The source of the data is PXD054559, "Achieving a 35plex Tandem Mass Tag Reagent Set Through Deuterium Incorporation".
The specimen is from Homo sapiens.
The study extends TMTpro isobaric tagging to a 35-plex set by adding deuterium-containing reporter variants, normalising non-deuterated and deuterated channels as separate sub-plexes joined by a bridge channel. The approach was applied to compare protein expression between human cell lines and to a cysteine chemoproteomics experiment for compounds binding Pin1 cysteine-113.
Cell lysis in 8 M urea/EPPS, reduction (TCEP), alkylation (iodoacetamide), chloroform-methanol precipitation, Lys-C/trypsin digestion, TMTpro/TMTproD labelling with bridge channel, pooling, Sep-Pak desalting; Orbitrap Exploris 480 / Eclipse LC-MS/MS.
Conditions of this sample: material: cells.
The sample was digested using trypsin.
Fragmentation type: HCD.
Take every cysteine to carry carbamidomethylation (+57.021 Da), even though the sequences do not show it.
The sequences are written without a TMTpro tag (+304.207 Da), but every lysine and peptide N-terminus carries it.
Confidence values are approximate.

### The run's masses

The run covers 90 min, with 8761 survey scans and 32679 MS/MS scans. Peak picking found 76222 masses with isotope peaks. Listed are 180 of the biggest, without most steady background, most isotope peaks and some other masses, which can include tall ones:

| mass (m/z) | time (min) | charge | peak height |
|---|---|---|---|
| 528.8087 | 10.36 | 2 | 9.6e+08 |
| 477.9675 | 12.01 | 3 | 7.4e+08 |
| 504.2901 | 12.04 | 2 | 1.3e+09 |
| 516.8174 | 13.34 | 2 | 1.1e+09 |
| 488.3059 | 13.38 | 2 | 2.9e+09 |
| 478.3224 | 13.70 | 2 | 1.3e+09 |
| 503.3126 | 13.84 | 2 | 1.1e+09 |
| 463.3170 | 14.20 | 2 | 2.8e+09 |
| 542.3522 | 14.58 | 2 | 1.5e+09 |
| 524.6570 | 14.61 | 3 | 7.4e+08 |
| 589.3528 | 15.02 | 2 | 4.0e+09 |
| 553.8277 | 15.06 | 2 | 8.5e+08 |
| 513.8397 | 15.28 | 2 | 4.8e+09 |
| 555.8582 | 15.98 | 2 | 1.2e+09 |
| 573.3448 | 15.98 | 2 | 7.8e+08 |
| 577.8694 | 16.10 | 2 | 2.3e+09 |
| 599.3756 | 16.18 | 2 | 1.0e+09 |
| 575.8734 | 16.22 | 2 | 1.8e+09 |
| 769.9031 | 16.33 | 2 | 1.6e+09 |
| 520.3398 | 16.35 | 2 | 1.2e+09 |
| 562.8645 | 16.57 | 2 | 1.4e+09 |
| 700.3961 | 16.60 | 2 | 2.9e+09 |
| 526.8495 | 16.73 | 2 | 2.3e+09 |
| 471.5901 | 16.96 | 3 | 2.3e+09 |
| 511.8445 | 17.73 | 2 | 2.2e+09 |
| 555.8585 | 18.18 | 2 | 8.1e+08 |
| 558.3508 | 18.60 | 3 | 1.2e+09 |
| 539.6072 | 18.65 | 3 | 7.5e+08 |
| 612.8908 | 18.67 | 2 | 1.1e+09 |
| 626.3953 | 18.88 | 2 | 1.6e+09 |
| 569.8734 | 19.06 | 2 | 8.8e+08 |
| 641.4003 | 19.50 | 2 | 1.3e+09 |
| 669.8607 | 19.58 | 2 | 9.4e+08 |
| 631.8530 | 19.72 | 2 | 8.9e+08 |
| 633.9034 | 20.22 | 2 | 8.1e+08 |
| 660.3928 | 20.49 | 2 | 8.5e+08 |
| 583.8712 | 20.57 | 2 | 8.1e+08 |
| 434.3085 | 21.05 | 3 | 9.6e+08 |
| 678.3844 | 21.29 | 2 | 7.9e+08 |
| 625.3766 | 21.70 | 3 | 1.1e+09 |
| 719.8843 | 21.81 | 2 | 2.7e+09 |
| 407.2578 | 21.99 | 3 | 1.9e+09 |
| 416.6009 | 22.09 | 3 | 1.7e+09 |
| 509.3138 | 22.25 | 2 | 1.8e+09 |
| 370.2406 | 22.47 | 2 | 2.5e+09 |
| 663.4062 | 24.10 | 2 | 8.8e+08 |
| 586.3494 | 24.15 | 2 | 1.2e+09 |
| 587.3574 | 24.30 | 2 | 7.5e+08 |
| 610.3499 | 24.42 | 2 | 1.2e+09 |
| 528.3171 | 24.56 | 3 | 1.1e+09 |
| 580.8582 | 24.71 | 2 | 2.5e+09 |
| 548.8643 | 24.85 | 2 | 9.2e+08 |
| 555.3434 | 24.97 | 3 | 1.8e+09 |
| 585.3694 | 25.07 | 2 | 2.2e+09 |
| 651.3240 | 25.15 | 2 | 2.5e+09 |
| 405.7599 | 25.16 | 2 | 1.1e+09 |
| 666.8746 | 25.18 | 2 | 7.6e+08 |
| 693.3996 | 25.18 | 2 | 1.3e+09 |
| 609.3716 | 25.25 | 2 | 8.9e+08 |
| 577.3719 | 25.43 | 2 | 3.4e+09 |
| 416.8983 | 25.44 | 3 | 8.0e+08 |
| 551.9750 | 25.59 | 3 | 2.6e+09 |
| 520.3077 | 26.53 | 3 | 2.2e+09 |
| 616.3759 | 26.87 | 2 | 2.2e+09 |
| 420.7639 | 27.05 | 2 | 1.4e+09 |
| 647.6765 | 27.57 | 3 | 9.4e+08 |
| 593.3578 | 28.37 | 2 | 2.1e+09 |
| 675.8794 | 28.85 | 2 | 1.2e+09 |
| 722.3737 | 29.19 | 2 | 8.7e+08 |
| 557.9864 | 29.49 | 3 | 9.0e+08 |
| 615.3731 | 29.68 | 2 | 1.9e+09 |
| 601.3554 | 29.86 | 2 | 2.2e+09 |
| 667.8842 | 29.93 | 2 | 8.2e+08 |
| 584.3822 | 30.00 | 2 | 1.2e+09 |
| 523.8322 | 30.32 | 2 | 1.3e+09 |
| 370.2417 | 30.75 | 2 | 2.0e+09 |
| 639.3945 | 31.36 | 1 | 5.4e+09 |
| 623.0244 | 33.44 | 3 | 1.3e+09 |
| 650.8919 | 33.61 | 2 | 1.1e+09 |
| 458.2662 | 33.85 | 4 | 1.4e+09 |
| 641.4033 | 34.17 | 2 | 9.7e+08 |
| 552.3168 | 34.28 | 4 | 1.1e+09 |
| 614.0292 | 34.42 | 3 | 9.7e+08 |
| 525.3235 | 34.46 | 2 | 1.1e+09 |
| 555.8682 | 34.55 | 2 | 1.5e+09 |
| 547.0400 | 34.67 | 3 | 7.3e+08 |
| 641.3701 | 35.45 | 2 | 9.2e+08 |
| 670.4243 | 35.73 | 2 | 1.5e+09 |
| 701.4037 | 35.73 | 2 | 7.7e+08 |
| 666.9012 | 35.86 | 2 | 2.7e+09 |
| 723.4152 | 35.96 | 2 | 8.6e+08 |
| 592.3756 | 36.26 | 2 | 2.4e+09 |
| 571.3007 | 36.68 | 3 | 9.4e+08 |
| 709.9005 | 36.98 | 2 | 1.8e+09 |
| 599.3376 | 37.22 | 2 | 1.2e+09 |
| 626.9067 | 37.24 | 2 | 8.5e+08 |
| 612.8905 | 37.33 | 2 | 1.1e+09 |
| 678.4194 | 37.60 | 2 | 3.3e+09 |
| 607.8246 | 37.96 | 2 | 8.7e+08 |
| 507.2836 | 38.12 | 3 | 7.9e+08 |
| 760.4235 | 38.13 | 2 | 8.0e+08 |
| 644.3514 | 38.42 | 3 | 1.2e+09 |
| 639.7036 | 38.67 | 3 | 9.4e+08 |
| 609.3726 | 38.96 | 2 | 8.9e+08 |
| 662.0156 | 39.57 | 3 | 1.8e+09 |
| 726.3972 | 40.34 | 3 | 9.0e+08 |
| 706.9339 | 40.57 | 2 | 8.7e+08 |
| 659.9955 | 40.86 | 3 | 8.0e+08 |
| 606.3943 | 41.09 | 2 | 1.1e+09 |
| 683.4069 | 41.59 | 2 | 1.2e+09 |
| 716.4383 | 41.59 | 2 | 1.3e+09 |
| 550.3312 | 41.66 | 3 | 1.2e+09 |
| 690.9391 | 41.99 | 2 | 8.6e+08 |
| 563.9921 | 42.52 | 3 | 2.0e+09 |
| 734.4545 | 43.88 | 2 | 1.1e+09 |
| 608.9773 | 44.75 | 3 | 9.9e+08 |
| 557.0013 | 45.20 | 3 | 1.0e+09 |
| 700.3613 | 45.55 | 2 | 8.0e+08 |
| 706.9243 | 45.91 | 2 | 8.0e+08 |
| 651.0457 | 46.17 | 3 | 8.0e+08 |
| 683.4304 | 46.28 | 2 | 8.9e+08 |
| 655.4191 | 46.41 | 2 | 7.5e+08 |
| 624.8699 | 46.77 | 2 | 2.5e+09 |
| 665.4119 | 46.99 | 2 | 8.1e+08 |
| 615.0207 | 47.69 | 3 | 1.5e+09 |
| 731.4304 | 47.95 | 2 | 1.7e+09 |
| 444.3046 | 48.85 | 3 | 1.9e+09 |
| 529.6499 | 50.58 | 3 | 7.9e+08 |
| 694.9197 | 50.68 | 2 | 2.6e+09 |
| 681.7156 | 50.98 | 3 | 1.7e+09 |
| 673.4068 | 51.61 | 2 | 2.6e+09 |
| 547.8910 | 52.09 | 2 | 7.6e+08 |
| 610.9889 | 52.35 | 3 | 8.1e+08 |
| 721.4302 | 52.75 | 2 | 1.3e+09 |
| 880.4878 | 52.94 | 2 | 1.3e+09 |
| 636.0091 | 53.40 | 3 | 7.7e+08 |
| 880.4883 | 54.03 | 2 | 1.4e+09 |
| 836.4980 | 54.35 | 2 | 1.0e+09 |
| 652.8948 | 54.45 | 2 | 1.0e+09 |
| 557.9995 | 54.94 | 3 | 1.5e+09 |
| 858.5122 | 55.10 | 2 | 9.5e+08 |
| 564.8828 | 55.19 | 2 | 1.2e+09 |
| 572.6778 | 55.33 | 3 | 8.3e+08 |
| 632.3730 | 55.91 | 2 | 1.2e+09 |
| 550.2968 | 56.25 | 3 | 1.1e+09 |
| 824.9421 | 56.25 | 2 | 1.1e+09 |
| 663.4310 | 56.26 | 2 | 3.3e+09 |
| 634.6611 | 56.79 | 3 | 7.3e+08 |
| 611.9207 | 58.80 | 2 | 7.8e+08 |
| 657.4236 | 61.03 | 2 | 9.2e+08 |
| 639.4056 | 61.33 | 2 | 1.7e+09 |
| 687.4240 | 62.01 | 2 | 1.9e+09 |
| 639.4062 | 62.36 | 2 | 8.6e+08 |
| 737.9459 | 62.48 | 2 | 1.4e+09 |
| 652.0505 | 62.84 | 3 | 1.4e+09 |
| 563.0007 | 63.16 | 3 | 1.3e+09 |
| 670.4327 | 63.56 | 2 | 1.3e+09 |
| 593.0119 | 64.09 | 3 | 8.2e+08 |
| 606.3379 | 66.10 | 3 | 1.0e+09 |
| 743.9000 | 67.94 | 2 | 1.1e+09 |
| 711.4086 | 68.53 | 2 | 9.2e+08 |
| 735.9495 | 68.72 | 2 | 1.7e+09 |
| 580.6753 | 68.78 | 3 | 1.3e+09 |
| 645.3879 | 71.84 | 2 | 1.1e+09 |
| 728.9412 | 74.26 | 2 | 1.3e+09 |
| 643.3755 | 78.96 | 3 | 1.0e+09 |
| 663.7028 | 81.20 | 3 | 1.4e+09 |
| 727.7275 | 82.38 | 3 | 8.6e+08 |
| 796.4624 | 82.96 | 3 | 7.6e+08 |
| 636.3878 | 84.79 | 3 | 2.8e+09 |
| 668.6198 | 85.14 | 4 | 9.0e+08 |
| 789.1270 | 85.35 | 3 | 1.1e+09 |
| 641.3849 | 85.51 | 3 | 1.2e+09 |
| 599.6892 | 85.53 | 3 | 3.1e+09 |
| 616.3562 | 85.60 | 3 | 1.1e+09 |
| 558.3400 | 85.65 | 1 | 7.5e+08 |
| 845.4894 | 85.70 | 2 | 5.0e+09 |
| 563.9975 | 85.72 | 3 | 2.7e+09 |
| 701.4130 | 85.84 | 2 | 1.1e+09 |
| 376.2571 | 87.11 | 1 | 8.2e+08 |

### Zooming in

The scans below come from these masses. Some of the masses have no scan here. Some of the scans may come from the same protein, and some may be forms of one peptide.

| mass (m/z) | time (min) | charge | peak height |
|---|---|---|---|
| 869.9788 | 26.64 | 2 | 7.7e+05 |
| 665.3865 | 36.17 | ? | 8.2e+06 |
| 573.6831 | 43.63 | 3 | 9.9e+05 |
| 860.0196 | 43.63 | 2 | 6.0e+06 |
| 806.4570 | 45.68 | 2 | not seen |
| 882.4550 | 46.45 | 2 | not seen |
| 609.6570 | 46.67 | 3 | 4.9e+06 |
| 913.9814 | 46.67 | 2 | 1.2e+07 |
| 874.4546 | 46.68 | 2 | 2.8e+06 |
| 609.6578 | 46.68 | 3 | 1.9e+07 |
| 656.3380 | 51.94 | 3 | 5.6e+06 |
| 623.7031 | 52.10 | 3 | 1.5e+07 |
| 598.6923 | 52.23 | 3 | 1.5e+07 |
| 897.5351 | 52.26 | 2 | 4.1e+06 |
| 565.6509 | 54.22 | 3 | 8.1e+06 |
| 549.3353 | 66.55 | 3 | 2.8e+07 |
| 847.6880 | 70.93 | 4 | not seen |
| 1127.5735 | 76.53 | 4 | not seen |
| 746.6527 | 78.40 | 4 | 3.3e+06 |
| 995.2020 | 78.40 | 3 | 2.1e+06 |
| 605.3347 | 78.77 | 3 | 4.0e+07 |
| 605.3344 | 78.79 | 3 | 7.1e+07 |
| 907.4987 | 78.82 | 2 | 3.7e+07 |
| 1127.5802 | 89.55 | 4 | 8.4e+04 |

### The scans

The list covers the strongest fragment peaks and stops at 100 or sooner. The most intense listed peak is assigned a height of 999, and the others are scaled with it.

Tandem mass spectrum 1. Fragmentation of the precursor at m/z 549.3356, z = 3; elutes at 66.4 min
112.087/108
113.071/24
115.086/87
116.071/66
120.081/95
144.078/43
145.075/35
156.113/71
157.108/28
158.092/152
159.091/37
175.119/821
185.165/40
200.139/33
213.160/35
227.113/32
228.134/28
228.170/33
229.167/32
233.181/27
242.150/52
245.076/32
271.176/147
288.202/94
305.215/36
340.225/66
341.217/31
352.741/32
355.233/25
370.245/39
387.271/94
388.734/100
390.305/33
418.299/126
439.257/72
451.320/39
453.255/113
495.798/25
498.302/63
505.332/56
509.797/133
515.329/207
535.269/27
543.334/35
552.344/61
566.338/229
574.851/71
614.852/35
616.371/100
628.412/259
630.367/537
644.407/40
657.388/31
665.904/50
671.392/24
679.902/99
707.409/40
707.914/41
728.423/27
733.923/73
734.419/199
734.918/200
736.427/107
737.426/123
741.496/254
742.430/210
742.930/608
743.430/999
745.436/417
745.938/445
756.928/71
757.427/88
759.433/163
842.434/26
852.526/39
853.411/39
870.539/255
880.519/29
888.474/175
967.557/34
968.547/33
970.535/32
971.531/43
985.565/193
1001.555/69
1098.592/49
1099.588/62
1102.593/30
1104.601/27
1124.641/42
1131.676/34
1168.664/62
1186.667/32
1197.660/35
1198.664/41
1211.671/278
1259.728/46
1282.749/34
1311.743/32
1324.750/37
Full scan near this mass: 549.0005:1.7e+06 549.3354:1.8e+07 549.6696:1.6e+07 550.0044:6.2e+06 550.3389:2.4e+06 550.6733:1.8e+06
Labelled peaks:
175.119 y1
288.202 y2
387.271 y3
515.329 y4
628.412 y5
741.496 y6
870.539 y7
985.565 y8
614.852 y10++
418.299 b1
505.332 b2
388.734 b4++
453.255 b5++
509.797 b6++
1131.676 b7
566.338 b7++
1259.728 b8
630.367 b8++
679.902 b9++
157.108 y1-H2O
158.092 y1-NH3
271.176 y2-NH3
370.245 y3-NH3
498.302 y4-NH3
852.526 y7-H2O
967.557 y8-H2O
968.547 y8-NH3
1124.641 y9-NH3
1211.671 y10-NH3
644.407 b3-NH3
759.433 b4-NH3
888.474 b5-NH3
1001.555 b6-NH3
671.392 b9-NH3++
390.305 a1
543.334 precursor-H2O+++
185.165 int. VL-CO
200.139 int. QV-CO
213.160 int. VL
228.134 int. QV
242.150 int. LQ
245.076 int. DE
341.217 int. LQV
355.233 int. LLQ
112.087 imm R-NH3
305.215 cleaved tag
Sequence: ISRDELLQVLR
P(correct): 99%
From: Calcineurin B homologous protein 1 (CHP1, Q99653)

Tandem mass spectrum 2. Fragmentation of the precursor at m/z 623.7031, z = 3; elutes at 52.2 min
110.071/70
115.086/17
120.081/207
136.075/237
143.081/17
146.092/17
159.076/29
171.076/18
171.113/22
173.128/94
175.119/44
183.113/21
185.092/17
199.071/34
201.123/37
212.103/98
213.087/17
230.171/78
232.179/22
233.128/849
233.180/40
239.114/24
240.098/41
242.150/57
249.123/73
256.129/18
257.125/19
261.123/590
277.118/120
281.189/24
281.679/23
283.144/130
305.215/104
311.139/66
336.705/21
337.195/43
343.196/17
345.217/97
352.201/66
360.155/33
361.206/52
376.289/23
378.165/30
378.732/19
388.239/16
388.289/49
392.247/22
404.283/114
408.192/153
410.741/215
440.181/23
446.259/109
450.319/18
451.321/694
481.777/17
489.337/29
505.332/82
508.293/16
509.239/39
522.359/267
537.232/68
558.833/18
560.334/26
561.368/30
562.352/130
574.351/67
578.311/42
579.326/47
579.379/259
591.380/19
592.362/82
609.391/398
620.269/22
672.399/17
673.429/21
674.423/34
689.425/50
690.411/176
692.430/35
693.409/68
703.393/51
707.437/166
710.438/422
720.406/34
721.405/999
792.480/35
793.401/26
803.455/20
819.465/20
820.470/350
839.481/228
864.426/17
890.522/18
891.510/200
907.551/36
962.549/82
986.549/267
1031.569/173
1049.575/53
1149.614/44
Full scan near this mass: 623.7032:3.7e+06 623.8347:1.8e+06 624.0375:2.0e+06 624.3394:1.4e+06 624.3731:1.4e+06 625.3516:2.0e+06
Labelled peaks:
451.321 y1
579.379 y2
707.437 y3
907.551 y5
404.283 b1
505.332 b2
592.362 b3
721.405 b4
820.470 b5
891.510 b6
962.549 b7
1049.575 b8
561.368 y2-H2O
562.352 y2-NH3
281.679 y2-NH3++
689.425 y3-H2O
690.411 y3-NH3
890.522 y5-NH3
574.351 b3-H2O
703.393 b4-H2O
1031.569 b8-H2O
376.289 a1
693.409 a4
792.480 a5
242.150 int. VAA
343.196 int. AASL
305.215 cleaved tag
Sequence: VTSEVAASLQQK
P(correct): 99%
From: G patch domain-containing protein 2-like (GPATCH2L, Q9NWQ4)

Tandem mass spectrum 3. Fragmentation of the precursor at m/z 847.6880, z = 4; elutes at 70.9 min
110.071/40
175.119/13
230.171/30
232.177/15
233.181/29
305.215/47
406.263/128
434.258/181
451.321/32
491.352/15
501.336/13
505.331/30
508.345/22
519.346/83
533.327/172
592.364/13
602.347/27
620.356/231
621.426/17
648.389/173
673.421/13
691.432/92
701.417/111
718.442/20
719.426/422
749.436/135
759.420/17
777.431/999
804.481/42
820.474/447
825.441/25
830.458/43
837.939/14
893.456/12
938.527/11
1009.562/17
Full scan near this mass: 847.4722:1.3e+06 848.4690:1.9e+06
Labelled peaks:
175.119 y1
825.441 b5
938.527 b6
1009.562 b7
110.071 imm H
305.215 cleaved tag
Sequence: FTGTNIAPDEHVQPQLMFDYDGKR
P(correct): 60%
Could also be: something else [40%]
From: Pre-mRNA-splicing factor SLU7 (SLU7, O95391), if the peptide is right

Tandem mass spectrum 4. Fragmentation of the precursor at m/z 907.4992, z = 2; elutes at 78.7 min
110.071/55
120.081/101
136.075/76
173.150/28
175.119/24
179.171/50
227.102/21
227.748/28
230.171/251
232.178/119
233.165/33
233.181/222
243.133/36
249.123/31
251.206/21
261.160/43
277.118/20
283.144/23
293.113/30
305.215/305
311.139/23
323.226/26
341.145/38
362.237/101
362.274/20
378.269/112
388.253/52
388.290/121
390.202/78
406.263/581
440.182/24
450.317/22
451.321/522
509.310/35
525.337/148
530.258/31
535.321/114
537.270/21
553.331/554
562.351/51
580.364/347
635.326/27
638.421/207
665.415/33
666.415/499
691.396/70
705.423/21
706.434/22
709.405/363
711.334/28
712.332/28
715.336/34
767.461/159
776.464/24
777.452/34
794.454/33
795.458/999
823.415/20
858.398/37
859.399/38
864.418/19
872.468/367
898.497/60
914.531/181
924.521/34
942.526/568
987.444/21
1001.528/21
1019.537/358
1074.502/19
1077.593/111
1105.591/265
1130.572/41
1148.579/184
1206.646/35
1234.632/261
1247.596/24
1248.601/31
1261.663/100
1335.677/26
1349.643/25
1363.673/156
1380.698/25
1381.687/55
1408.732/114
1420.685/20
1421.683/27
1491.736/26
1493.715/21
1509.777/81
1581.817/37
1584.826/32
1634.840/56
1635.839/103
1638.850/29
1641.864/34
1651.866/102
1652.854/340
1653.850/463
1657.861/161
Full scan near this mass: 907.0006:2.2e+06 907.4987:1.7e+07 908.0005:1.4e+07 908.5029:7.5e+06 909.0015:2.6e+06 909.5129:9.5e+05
Labelled peaks:
451.321 y1
580.364 y2
709.405 y3
872.468 y4
1019.537 y5
1148.579 y6
1261.663 y7
1408.732 y8
406.263 b1
553.331 b2
666.415 b3
795.458 b4
942.526 b5
1105.591 b6
1234.632 b7
1363.673 b8
562.351 y2-H2O
691.396 y3-H2O
1001.528 y5-H2O
1130.572 y6-H2O
535.321 b2-H2O
777.452 b4-H2O
924.521 b5-H2O
378.269 a1
525.337 a2
638.421 a3
767.461 a4
914.531 a5
1077.593 a6
1335.677 a8
898.497 precursor-H2O++
233.165 int. FL-CO
243.133 int. LE
249.123 int. EF-CO
261.160 int. FL
277.118 int. EF
283.144 int. FY-CO
293.113 int. YE
311.139 int. FY
390.202 int. FLE
440.182 int. EFY
537.270 int. FLEF
120.081 imm F
136.075 imm Y
305.215 cleaved tag
Sequence: TFLEFYEEK
P(correct): 99%
From: mRNA cap guanine-N(7) methyltransferase (RNMT, O43148)

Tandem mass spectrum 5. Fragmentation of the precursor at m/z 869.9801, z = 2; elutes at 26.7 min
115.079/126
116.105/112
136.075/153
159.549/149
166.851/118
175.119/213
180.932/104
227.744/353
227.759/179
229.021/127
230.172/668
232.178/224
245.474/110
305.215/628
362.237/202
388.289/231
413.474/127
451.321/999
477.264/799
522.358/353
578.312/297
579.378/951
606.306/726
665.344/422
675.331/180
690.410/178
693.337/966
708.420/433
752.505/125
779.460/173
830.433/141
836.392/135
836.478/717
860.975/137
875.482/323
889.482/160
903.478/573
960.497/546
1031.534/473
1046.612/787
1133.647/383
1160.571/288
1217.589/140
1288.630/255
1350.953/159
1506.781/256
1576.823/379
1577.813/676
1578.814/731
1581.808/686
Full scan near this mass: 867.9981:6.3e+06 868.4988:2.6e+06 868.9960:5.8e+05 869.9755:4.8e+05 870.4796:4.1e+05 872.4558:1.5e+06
Labelled peaks:
451.321 y1
522.358 y2
579.378 y3
708.420 y4
779.460 y5
836.478 y6
1046.612 y8
1133.647 y9
362.237 b1
477.264 b2
606.306 b3
693.337 b4
903.478 b6
960.497 b7
1031.534 b8
1160.571 b9
1217.589 b10
1288.630 b11
690.410 y4-H2O
675.331 b4-H2O
578.312 a3
665.344 a4
875.482 a6
860.975 precursor-H2O++
305.215 cleaved tag
Sequence: GDESPLGAEGAK
P(correct): 99%
From: Paralemmin-3 (PALM3, A6NDB9)

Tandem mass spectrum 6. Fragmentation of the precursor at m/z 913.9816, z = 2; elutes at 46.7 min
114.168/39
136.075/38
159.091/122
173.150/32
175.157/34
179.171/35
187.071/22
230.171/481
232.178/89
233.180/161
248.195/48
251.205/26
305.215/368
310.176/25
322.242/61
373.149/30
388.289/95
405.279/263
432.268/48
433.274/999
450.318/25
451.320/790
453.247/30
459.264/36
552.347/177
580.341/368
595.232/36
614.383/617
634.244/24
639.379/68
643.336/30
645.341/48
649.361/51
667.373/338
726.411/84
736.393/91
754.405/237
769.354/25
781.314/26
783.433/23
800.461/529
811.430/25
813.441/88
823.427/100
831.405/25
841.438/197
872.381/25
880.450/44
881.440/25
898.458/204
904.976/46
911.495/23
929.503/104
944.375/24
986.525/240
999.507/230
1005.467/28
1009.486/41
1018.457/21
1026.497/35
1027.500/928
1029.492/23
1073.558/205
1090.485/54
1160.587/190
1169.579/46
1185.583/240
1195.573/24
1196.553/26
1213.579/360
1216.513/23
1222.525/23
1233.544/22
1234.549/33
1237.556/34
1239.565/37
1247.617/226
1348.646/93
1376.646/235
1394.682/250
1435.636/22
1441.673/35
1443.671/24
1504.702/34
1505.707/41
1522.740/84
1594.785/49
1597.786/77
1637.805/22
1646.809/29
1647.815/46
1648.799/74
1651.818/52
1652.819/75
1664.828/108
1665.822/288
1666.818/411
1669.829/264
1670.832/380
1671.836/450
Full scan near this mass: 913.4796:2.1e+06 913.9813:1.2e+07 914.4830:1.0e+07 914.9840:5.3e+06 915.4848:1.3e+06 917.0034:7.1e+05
Labelled peaks:
451.320 y1
614.383 y2
800.461 y3
929.503 y4
986.525 y5
1073.558 y6
1160.587 y7
1247.617 y8
1394.682 y9
433.274 b1
580.341 b2
667.373 b3
754.405 b4
841.438 b5
898.458 b6
1027.500 b7
1213.579 b8
1376.646 b9
783.433 y3-NH3
911.495 y4-H2O
649.361 b3-H2O
736.393 b4-H2O
823.427 b5-H2O
880.450 b6-H2O
881.440 b6-NH3
1009.486 b7-H2O
1195.573 b8-H2O
1196.553 b8-NH3
405.279 a1
552.347 a2
639.379 a3
726.411 a4
813.441 a5
999.507 a7
1185.583 a8
1348.646 a9
904.976 precursor-H2O++
187.071 int. GE
373.149 int. GEW
136.075 imm Y
159.091 imm W
305.215 cleaved tag
Sequence: QFSSSGEWYK
P(correct): 99%
From: Pre-mRNA-splicing factor SLU7 (SLU7, O95391)

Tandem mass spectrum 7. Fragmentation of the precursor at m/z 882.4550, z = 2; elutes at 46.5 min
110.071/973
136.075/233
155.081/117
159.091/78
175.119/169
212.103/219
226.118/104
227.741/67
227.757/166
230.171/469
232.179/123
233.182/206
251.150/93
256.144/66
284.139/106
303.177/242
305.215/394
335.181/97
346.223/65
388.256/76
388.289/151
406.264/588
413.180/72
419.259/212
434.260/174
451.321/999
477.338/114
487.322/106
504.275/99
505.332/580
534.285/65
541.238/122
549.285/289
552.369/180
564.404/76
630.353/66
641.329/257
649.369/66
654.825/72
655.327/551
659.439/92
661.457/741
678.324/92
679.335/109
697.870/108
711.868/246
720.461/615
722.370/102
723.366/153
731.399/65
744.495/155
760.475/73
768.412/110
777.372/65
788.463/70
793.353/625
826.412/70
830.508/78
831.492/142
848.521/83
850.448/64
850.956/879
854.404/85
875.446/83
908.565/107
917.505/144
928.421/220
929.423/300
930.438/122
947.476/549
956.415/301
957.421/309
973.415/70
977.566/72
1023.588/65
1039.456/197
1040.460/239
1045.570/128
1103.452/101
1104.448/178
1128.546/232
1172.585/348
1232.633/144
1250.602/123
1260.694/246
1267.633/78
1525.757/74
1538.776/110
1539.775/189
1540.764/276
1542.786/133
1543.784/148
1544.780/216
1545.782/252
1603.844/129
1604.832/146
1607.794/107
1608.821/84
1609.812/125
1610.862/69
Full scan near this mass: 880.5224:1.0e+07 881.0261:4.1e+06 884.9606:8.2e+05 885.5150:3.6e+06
Labelled peaks:
451.321 y1
564.404 y2
661.457 y3
434.260 b1
549.285 b2
678.324 b3
793.353 b4
956.415 b5
1103.452 b6
744.495 y4-CH4SO
1039.456 b6-CH4SO
406.264 a1
928.421 a5
136.075 imm Y
305.215 cleaved tag
957.421 b5 isotope
1040.460 b6-CH4SO isotope
Sequence: EDEDYM[+15.9949]PIK
P(correct): 99%
From: Peptidyl-prolyl cis-trans isomerase-like 4 (PPIL4, Q8WUA2)

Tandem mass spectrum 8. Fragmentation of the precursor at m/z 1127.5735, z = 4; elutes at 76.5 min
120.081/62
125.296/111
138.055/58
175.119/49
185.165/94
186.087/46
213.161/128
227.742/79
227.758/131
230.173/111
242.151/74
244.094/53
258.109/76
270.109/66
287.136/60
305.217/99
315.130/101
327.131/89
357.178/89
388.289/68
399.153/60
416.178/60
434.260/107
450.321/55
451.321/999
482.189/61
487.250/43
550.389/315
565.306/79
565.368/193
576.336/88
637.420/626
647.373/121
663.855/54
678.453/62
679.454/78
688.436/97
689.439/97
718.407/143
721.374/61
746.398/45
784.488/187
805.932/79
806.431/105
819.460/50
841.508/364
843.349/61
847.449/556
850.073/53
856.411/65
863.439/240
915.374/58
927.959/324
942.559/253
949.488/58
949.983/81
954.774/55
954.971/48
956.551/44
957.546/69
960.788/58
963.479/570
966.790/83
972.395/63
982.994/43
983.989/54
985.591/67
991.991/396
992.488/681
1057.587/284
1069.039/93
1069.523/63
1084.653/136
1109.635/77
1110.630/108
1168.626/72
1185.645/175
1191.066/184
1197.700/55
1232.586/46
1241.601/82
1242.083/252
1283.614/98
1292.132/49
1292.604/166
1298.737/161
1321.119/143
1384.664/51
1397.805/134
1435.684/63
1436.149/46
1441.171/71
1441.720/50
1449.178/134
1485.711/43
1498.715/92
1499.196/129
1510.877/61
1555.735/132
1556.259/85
Labelled peaks:
451.321 y1
550.389 y2
637.420 y3
784.488 y4
841.508 y5
942.559 y6
1057.587 y7
1185.645 y8
1298.737 y9
1397.805 y10
1510.877 y11
434.260 b1
576.336 b3
647.373 b4
718.407 b5
847.449 b6
663.855 b10++
805.932 b13++
863.439 b14++
927.959 b15++
963.479 b16++
991.991 b17++
1069.039 b19++
1191.066 b21++
1241.601 b22++
1292.132 b23++
1384.664 b25++
1449.178 b26++
1498.715 b27++
1168.626 y8-NH3
954.971 b16-NH3++
982.994 b17-H2O++
1232.586 b22-H2O++
1283.614 b23-NH3++
819.460 a6
185.165 int. VI-CO
186.087 int. GQ
213.161 int. VI
242.151 int. IQ
244.094 int. EN
258.109 int. QE
270.109 int. PGD
287.136 int. TGQ
315.130 int. GQE
327.131 int. GPGD
357.178 int. QEV
399.153 int. PGDE
416.178 int. TGQE
120.081 imm F
305.217 cleaved tag
806.431 b13++ isotope
992.488 b17++ isotope
Sequence: EAAAAEPPRENGLDEAGPGDETTGQEVIVIQDTGFSVK as its M+1 isotope
P(correct): 90%
Could also be: EAAAAEPPRENGLDEAGPGDETTGQ[+0.9840]EVIVIQDTGFSVK [5%]
From: Clustered mitochondria protein homolog (CLUH, O75153)

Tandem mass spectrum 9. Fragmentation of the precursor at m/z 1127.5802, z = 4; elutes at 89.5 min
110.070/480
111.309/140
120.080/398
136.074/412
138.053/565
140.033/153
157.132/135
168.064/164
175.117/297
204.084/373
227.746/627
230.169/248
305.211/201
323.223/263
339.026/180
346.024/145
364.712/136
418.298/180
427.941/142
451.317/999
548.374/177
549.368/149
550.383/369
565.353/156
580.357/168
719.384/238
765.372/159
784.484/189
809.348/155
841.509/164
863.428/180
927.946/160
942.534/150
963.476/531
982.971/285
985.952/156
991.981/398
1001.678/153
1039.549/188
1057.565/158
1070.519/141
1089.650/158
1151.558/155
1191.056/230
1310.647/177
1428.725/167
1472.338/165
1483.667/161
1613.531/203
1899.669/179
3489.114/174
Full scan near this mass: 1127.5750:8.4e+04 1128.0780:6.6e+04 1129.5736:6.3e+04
Labelled peaks:
451.317 y1
550.383 y2
784.484 y4
841.509 y5
942.534 y6
1057.565 y7
863.428 b14++
927.946 b15++
963.476 b16++
991.981 b17++
1191.056 b21++
1039.549 y7-H2O
982.971 b17-H2O++
120.080 imm F
305.211 cleaved tag
Sequence: EAAAAEPPRENGLDEAGPGDETTGQEVIVIQDTGFSVK as its M+1 isotope
P(correct): 85%
Could also be: something else [15%]
From: Clustered mitochondria protein homolog (CLUH, O75153)

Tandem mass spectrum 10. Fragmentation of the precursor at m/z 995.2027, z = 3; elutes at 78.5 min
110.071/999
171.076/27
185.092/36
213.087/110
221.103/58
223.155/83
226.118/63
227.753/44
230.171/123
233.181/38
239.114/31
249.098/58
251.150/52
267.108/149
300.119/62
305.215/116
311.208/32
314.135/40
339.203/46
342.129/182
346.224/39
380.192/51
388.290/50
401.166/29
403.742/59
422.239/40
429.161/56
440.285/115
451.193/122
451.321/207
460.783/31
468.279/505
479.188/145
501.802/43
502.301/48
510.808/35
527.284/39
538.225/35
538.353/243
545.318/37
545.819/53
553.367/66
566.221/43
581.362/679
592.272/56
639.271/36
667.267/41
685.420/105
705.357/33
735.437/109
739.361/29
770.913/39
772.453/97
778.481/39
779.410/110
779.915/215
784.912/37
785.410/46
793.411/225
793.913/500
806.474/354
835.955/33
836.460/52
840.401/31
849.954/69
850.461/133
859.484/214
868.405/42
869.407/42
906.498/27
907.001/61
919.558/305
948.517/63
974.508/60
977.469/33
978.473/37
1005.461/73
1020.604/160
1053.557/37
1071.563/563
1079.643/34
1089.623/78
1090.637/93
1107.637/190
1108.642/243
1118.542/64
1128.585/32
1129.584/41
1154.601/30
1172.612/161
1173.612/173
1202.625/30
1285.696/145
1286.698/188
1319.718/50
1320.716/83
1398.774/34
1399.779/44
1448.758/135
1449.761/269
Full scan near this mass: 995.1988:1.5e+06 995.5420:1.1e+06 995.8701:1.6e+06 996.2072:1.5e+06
Labelled peaks:
451.321 y1
538.353 y2
685.420 y3
772.453 y4
859.484 y5
974.508 y6
1071.563 y7
1172.612 y8
1285.696 y9
1398.774 y10
468.279 b1
581.362 b2
735.437 b4
806.474 b5
919.558 b6
1020.604 b7
1107.637 b8
1319.718 b10
1448.758 b11
793.411 b12++
849.954 b13++
906.498 b14++
1053.557 y7-H2O
527.284 y7-H2O++
1154.601 y8-H2O
1089.623 b8-H2O
440.285 a1
553.367 a2
778.481 a5
1079.643 a8
185.092 int. SP
213.087 int. PD
223.155 int. HI-CO
226.118 int. PGA
239.114 int. EH-CO
249.098 int. EH-H2O
251.150 int. HI
267.108 int. EH
300.119 int. SPD
314.135 int. TPD
339.203 int. LPGA
342.129 int. PDE
380.192 int. EHI
401.166 int. TSPD
429.161 int. SPDE
479.188 int. PDEH
592.272 int. PDEHI
705.357 int. PDEHIL
110.071 imm H
305.215 cleaved tag
850.461 b13++ isotope
1108.642 b8 isotope
1173.612 y8 isotope
1286.698 y9 isotope
1399.779 y10 isotope
Sequence: YLPGAITSPDEHILTPDSSFSK
P(correct): 99%
From: Microtubule-associated protein 1A (MAP1A, P78559)

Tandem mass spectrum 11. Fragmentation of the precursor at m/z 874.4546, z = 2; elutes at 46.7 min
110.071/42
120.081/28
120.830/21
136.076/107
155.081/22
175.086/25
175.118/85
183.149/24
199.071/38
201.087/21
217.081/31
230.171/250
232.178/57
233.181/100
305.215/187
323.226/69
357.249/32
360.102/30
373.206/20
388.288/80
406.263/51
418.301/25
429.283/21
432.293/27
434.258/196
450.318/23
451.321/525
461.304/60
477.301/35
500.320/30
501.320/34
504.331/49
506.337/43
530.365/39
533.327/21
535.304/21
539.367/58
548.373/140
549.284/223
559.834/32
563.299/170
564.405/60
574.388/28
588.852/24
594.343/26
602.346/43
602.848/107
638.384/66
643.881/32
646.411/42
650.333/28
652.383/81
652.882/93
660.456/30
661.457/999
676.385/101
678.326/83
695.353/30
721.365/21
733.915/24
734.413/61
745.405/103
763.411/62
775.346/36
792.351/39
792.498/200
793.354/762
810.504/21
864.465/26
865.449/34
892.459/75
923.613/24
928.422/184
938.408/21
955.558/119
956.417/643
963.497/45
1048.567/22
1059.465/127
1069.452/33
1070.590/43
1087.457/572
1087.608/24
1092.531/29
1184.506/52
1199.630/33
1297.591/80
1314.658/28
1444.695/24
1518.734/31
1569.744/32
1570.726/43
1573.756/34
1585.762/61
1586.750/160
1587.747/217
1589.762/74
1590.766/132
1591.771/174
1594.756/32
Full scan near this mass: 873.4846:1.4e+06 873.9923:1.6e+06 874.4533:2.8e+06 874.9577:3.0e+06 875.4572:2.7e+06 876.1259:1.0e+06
Relative to scan 7, this peptide measures about 16.00 Da lighter. Shared peaks include scan 7's b1, b2, b3, b4, b5, y1, y2 and y3. Shifted by that mass: that scan's b6 to 1087.457.
Labelled peaks:
451.321 y1
564.405 y2
661.457 y3
792.498 y4
955.558 y5
1070.590 y6
1199.630 y7
1314.658 y8
434.258 b1
549.284 b2
678.326 b3
793.354 b4
956.417 b5
1087.457 b6
1184.506 b7
1297.591 b8
775.346 b4-H2O
938.408 b5-H2O
1069.452 b6-H2O
406.263 a1
650.333 a3
928.422 a5
1059.465 a6
865.449 precursor-H2O++
360.102 int. DED
136.076 imm Y
305.215 cleaved tag
Sequence: EDEDYMPIK
P(correct): 99%
From: Peptidyl-prolyl cis-trans isomerase-like 4 (PPIL4, Q8WUA2)

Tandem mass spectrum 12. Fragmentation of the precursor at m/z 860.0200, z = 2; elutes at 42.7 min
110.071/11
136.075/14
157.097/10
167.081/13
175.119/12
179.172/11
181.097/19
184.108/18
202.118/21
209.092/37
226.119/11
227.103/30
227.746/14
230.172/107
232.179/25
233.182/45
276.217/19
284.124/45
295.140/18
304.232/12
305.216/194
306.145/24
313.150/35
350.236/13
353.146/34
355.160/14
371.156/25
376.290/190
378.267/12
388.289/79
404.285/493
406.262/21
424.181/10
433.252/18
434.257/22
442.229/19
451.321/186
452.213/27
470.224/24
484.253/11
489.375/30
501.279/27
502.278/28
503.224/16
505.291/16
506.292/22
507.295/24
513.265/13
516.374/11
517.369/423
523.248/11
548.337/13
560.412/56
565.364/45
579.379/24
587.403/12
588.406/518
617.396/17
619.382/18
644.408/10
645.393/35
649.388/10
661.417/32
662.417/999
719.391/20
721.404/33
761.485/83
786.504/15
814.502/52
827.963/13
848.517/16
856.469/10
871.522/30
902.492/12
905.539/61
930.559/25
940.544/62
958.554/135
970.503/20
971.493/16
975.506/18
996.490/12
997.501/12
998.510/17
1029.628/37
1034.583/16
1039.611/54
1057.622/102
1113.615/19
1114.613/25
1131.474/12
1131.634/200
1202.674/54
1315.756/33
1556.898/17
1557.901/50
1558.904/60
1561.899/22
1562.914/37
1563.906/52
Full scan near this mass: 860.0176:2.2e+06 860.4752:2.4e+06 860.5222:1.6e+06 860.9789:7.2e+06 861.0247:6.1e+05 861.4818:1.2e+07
Labelled peaks:
451.321 y1
565.364 y2
662.417 y3
761.485 y4
848.517 y5
905.539 y6
1034.583 y7
1131.634 y8
1202.674 y9
1315.756 y10
404.285 b1
517.369 b2
588.406 b3
814.502 b5
871.522 b6
958.554 b7
1057.622 b8
548.337 y2-NH3
644.408 y3-H2O
645.393 y3-NH3
1113.615 y8-H2O
1114.613 y8-NH3
940.544 b7-H2O
1039.611 b8-H2O
376.290 a1
489.375 a2
560.412 a3
786.504 a5
930.559 a7
1029.628 a8
209.092 int. PE-H2O
227.103 int. PE
284.124 int. PEG
355.160 int. APEG
371.156 int. PEGS
470.224 int. PEGSV
305.216 cleaved tag
Sequence: VLAPEGSVPNK
P(correct): 99%
From: Ras GTPase-activating protein-binding protein 2 (G3BP2, Q9UN86)

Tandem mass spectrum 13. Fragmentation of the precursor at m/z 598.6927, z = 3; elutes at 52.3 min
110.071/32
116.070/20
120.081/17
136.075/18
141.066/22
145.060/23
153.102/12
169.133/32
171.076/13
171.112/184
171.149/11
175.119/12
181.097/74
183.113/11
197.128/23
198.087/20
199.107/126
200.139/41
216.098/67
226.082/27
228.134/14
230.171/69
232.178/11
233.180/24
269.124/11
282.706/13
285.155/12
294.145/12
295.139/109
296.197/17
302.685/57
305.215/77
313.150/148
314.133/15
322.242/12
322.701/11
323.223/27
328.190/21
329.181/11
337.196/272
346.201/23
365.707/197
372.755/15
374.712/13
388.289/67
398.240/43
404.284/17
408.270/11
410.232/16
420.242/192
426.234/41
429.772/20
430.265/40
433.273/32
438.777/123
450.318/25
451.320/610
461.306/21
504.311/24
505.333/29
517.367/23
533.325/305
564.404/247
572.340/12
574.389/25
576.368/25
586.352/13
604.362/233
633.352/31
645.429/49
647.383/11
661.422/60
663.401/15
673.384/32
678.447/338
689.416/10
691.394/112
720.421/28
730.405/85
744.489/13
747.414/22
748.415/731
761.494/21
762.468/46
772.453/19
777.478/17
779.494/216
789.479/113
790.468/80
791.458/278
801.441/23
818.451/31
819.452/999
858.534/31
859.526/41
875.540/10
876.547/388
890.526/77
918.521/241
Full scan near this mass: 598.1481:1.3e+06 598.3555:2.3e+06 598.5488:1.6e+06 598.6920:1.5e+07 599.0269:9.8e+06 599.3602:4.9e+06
Labelled peaks:
451.320 y1
564.404 y2
282.706 y2++
678.447 y3
779.494 y4
876.547 y5
438.777 y5++
420.242 b1
533.325 b2
604.362 b3
691.394 b4
748.415 b5
819.452 b6
918.521 b7
661.422 y3-NH3
762.468 y4-NH3
858.534 y5-H2O
859.526 y5-NH3
429.772 y5-H2O++
430.265 y5-NH3++
586.352 b3-H2O
673.384 b4-H2O
730.405 b5-H2O
801.441 b6-H2O
505.333 a2
576.368 a3
663.401 a4
720.421 a5
791.458 a6
890.526 a7
145.060 int. SG
169.133 int. VP-CO
171.112 int. AV
181.097 int. PT-H2O
197.128 int. VP
198.087 int. TN-H2O
199.107 int. PT
200.139 int. NL-CO
216.098 int. TN
228.134 int. NL
295.139 int. PTN-H2O
313.150 int. PTN
329.181 int. TNL
426.234 int. PTNL
305.215 cleaved tag
Sequence: DLASGAVPTNLK
P(correct): 99%
From: Microtubule-associated protein 1A (MAP1A, P78559)

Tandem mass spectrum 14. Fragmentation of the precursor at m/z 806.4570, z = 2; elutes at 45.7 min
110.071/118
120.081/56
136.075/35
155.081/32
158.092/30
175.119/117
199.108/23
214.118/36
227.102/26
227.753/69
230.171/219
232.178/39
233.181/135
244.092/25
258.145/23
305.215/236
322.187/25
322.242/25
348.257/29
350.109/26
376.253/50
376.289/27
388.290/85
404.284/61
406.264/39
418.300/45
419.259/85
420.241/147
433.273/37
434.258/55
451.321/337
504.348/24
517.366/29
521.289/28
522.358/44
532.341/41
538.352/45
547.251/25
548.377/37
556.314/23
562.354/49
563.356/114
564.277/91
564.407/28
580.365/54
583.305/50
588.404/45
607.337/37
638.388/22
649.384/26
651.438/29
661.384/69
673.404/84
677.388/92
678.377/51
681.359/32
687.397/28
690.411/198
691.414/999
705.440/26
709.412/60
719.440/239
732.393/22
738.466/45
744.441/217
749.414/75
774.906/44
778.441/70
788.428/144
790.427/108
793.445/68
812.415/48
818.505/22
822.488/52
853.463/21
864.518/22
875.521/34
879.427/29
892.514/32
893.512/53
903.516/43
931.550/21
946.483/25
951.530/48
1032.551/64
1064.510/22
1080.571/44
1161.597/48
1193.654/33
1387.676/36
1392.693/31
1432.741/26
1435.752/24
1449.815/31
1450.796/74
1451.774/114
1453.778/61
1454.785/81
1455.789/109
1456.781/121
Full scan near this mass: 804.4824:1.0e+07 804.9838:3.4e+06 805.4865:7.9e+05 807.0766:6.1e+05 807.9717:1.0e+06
Labelled peaks:
451.321 y1
580.365 y2
709.412 y3
822.488 y4
951.530 y5
1080.571 y6
1193.654 y7
419.259 b1
532.341 b2
661.384 b3
790.427 b4
903.516 b5
1032.551 b6
1161.597 b7
562.354 y2-H2O
504.348 a2
875.521 a5
305.215 cleaved tag
Sequence: NLEELEEK
P(correct): 99%
From: Ras GTPase-activating protein-binding protein 2 (G3BP2, Q9UN86)

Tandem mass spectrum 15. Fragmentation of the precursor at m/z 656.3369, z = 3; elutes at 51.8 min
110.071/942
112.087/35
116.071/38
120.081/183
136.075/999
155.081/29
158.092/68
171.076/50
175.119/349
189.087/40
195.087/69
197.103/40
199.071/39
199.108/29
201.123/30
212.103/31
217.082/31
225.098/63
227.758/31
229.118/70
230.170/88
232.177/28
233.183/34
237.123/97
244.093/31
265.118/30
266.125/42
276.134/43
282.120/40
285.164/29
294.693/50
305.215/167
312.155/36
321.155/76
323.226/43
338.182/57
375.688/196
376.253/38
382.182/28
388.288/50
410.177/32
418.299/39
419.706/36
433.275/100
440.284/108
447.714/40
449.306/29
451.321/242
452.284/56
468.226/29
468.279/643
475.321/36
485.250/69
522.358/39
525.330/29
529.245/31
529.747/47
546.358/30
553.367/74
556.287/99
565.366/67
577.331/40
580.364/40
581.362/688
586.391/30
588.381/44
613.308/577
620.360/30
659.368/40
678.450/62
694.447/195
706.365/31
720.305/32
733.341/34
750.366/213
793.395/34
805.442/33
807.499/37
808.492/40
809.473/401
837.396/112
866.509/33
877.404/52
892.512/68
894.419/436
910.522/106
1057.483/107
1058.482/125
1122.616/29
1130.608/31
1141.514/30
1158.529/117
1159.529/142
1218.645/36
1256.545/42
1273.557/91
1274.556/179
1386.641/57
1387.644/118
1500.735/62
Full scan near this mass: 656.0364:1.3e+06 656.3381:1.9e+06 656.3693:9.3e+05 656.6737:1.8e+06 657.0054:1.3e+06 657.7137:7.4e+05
Labelled peaks:
175.119 y1
338.182 y2
485.250 y3
556.287 y4
613.308 y5
750.366 y6
375.688 y6++
837.396 y7
894.419 y8
447.714 y8++
1057.483 y9
529.245 y9++
1158.529 y10
1273.557 y11
1386.641 y12
468.279 b1
581.362 b2
694.447 b3
809.473 b4
910.522 b5
1130.608 b7
706.365 b10++
158.092 y1-NH3
321.155 y2-NH3
468.226 y3-NH3
733.341 y6-NH3
1141.514 y10-NH3
892.512 b5-H2O
440.284 a1
553.367 a2
189.087 int. DT-CO
195.087 int. HG
197.103 int. SH-CO
199.071 int. DT-H2O
201.123 int. ID-CO
217.082 int. DT
225.098 int. SH
229.118 int. ID
237.123 int. TY-CO
265.118 int. TY
266.125 int. HGA
276.134 int. GAF
282.120 int. GSH
110.071 imm H
112.087 imm R-NH3
120.081 imm F
136.075 imm Y
305.215 cleaved tag
1058.482 y9 isotope
1159.529 y10 isotope
Sequence: YIIDTYGSHGAFYR
P(correct): 99%
From: Glycoprotein endo-alpha-1,2-mannosidase-like protein (MANEAL, Q5VSG8)

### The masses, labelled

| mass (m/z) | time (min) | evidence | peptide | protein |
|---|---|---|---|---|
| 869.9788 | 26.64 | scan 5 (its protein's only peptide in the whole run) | GDESPLGAEGAK | PALM3 (rests on one peptide) |
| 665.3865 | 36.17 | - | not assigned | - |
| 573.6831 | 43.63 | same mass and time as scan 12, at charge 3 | VLAPEGSVPNK | G3BP2 |
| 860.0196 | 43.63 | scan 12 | VLAPEGSVPNK | G3BP2 |
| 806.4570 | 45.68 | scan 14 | NLEELEEK | G3BP2 |
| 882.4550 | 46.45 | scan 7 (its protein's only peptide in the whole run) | EDEDYM[+15.9949]PIK | PPIL4 (rests on one peptide) |
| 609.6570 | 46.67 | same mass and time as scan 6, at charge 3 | QFSSSGEWYK | SLU7 |
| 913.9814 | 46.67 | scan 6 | QFSSSGEWYK | SLU7 |
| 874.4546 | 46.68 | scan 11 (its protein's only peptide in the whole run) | EDEDYMPIK | PPIL4 (rests on one peptide) |
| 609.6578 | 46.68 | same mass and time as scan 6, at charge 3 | QFSSSGEWYK | SLU7 |
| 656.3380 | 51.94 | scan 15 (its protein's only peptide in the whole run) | YIIDTYGSHGAFYR | MANEAL (rests on one peptide) |
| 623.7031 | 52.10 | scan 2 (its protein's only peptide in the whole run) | VTSEVAASLQQK | GPATCH2L (rests on one peptide) |
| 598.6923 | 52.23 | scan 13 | DLASGAVPTNLK | MAP1A |
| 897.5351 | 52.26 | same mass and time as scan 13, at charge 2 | DLASGAVPTNLK | MAP1A |
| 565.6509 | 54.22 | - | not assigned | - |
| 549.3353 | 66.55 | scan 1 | ISRDELLQVLR | CHP1 |
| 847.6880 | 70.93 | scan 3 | FTGTNIAPDEHVQPQLMFDYDGKR (uncertain) | SLU7, if the peptide is right |
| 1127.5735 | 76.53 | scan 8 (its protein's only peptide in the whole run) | EAAAAEPPRENGLDEAGPGDETTGQEVIVIQDTGFSVK as its M+1 isotope | CLUH (rests on one peptide) |
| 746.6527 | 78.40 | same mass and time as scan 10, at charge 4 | YLPGAITSPDEHILTPDSSFSK | MAP1A |
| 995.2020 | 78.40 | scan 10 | YLPGAITSPDEHILTPDSSFSK | MAP1A |
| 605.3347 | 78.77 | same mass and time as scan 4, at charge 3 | TFLEFYEEK | RNMT |
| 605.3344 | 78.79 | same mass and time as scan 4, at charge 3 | TFLEFYEEK | RNMT |
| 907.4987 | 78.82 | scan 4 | TFLEFYEEK | RNMT |
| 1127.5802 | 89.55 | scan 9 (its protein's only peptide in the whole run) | EAAAAEPPRENGLDEAGPGDETTGQEVIVIQDTGFSVK as its M+1 isotope | CLUH (rests on one peptide) |

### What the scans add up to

- Scans 10 and 13: 2 peptides of Microtubule-associated protein 1A (MAP1A, P78559). These scans cover residues 298-309 and 1304-1325 of its 2803 residues.
- Scans 12 and 14: 2 peptides of Ras GTPase-activating protein-binding protein 2 (G3BP2, Q9UN86). These scans cover residues 113-123 and 217-224 of its 482 residues.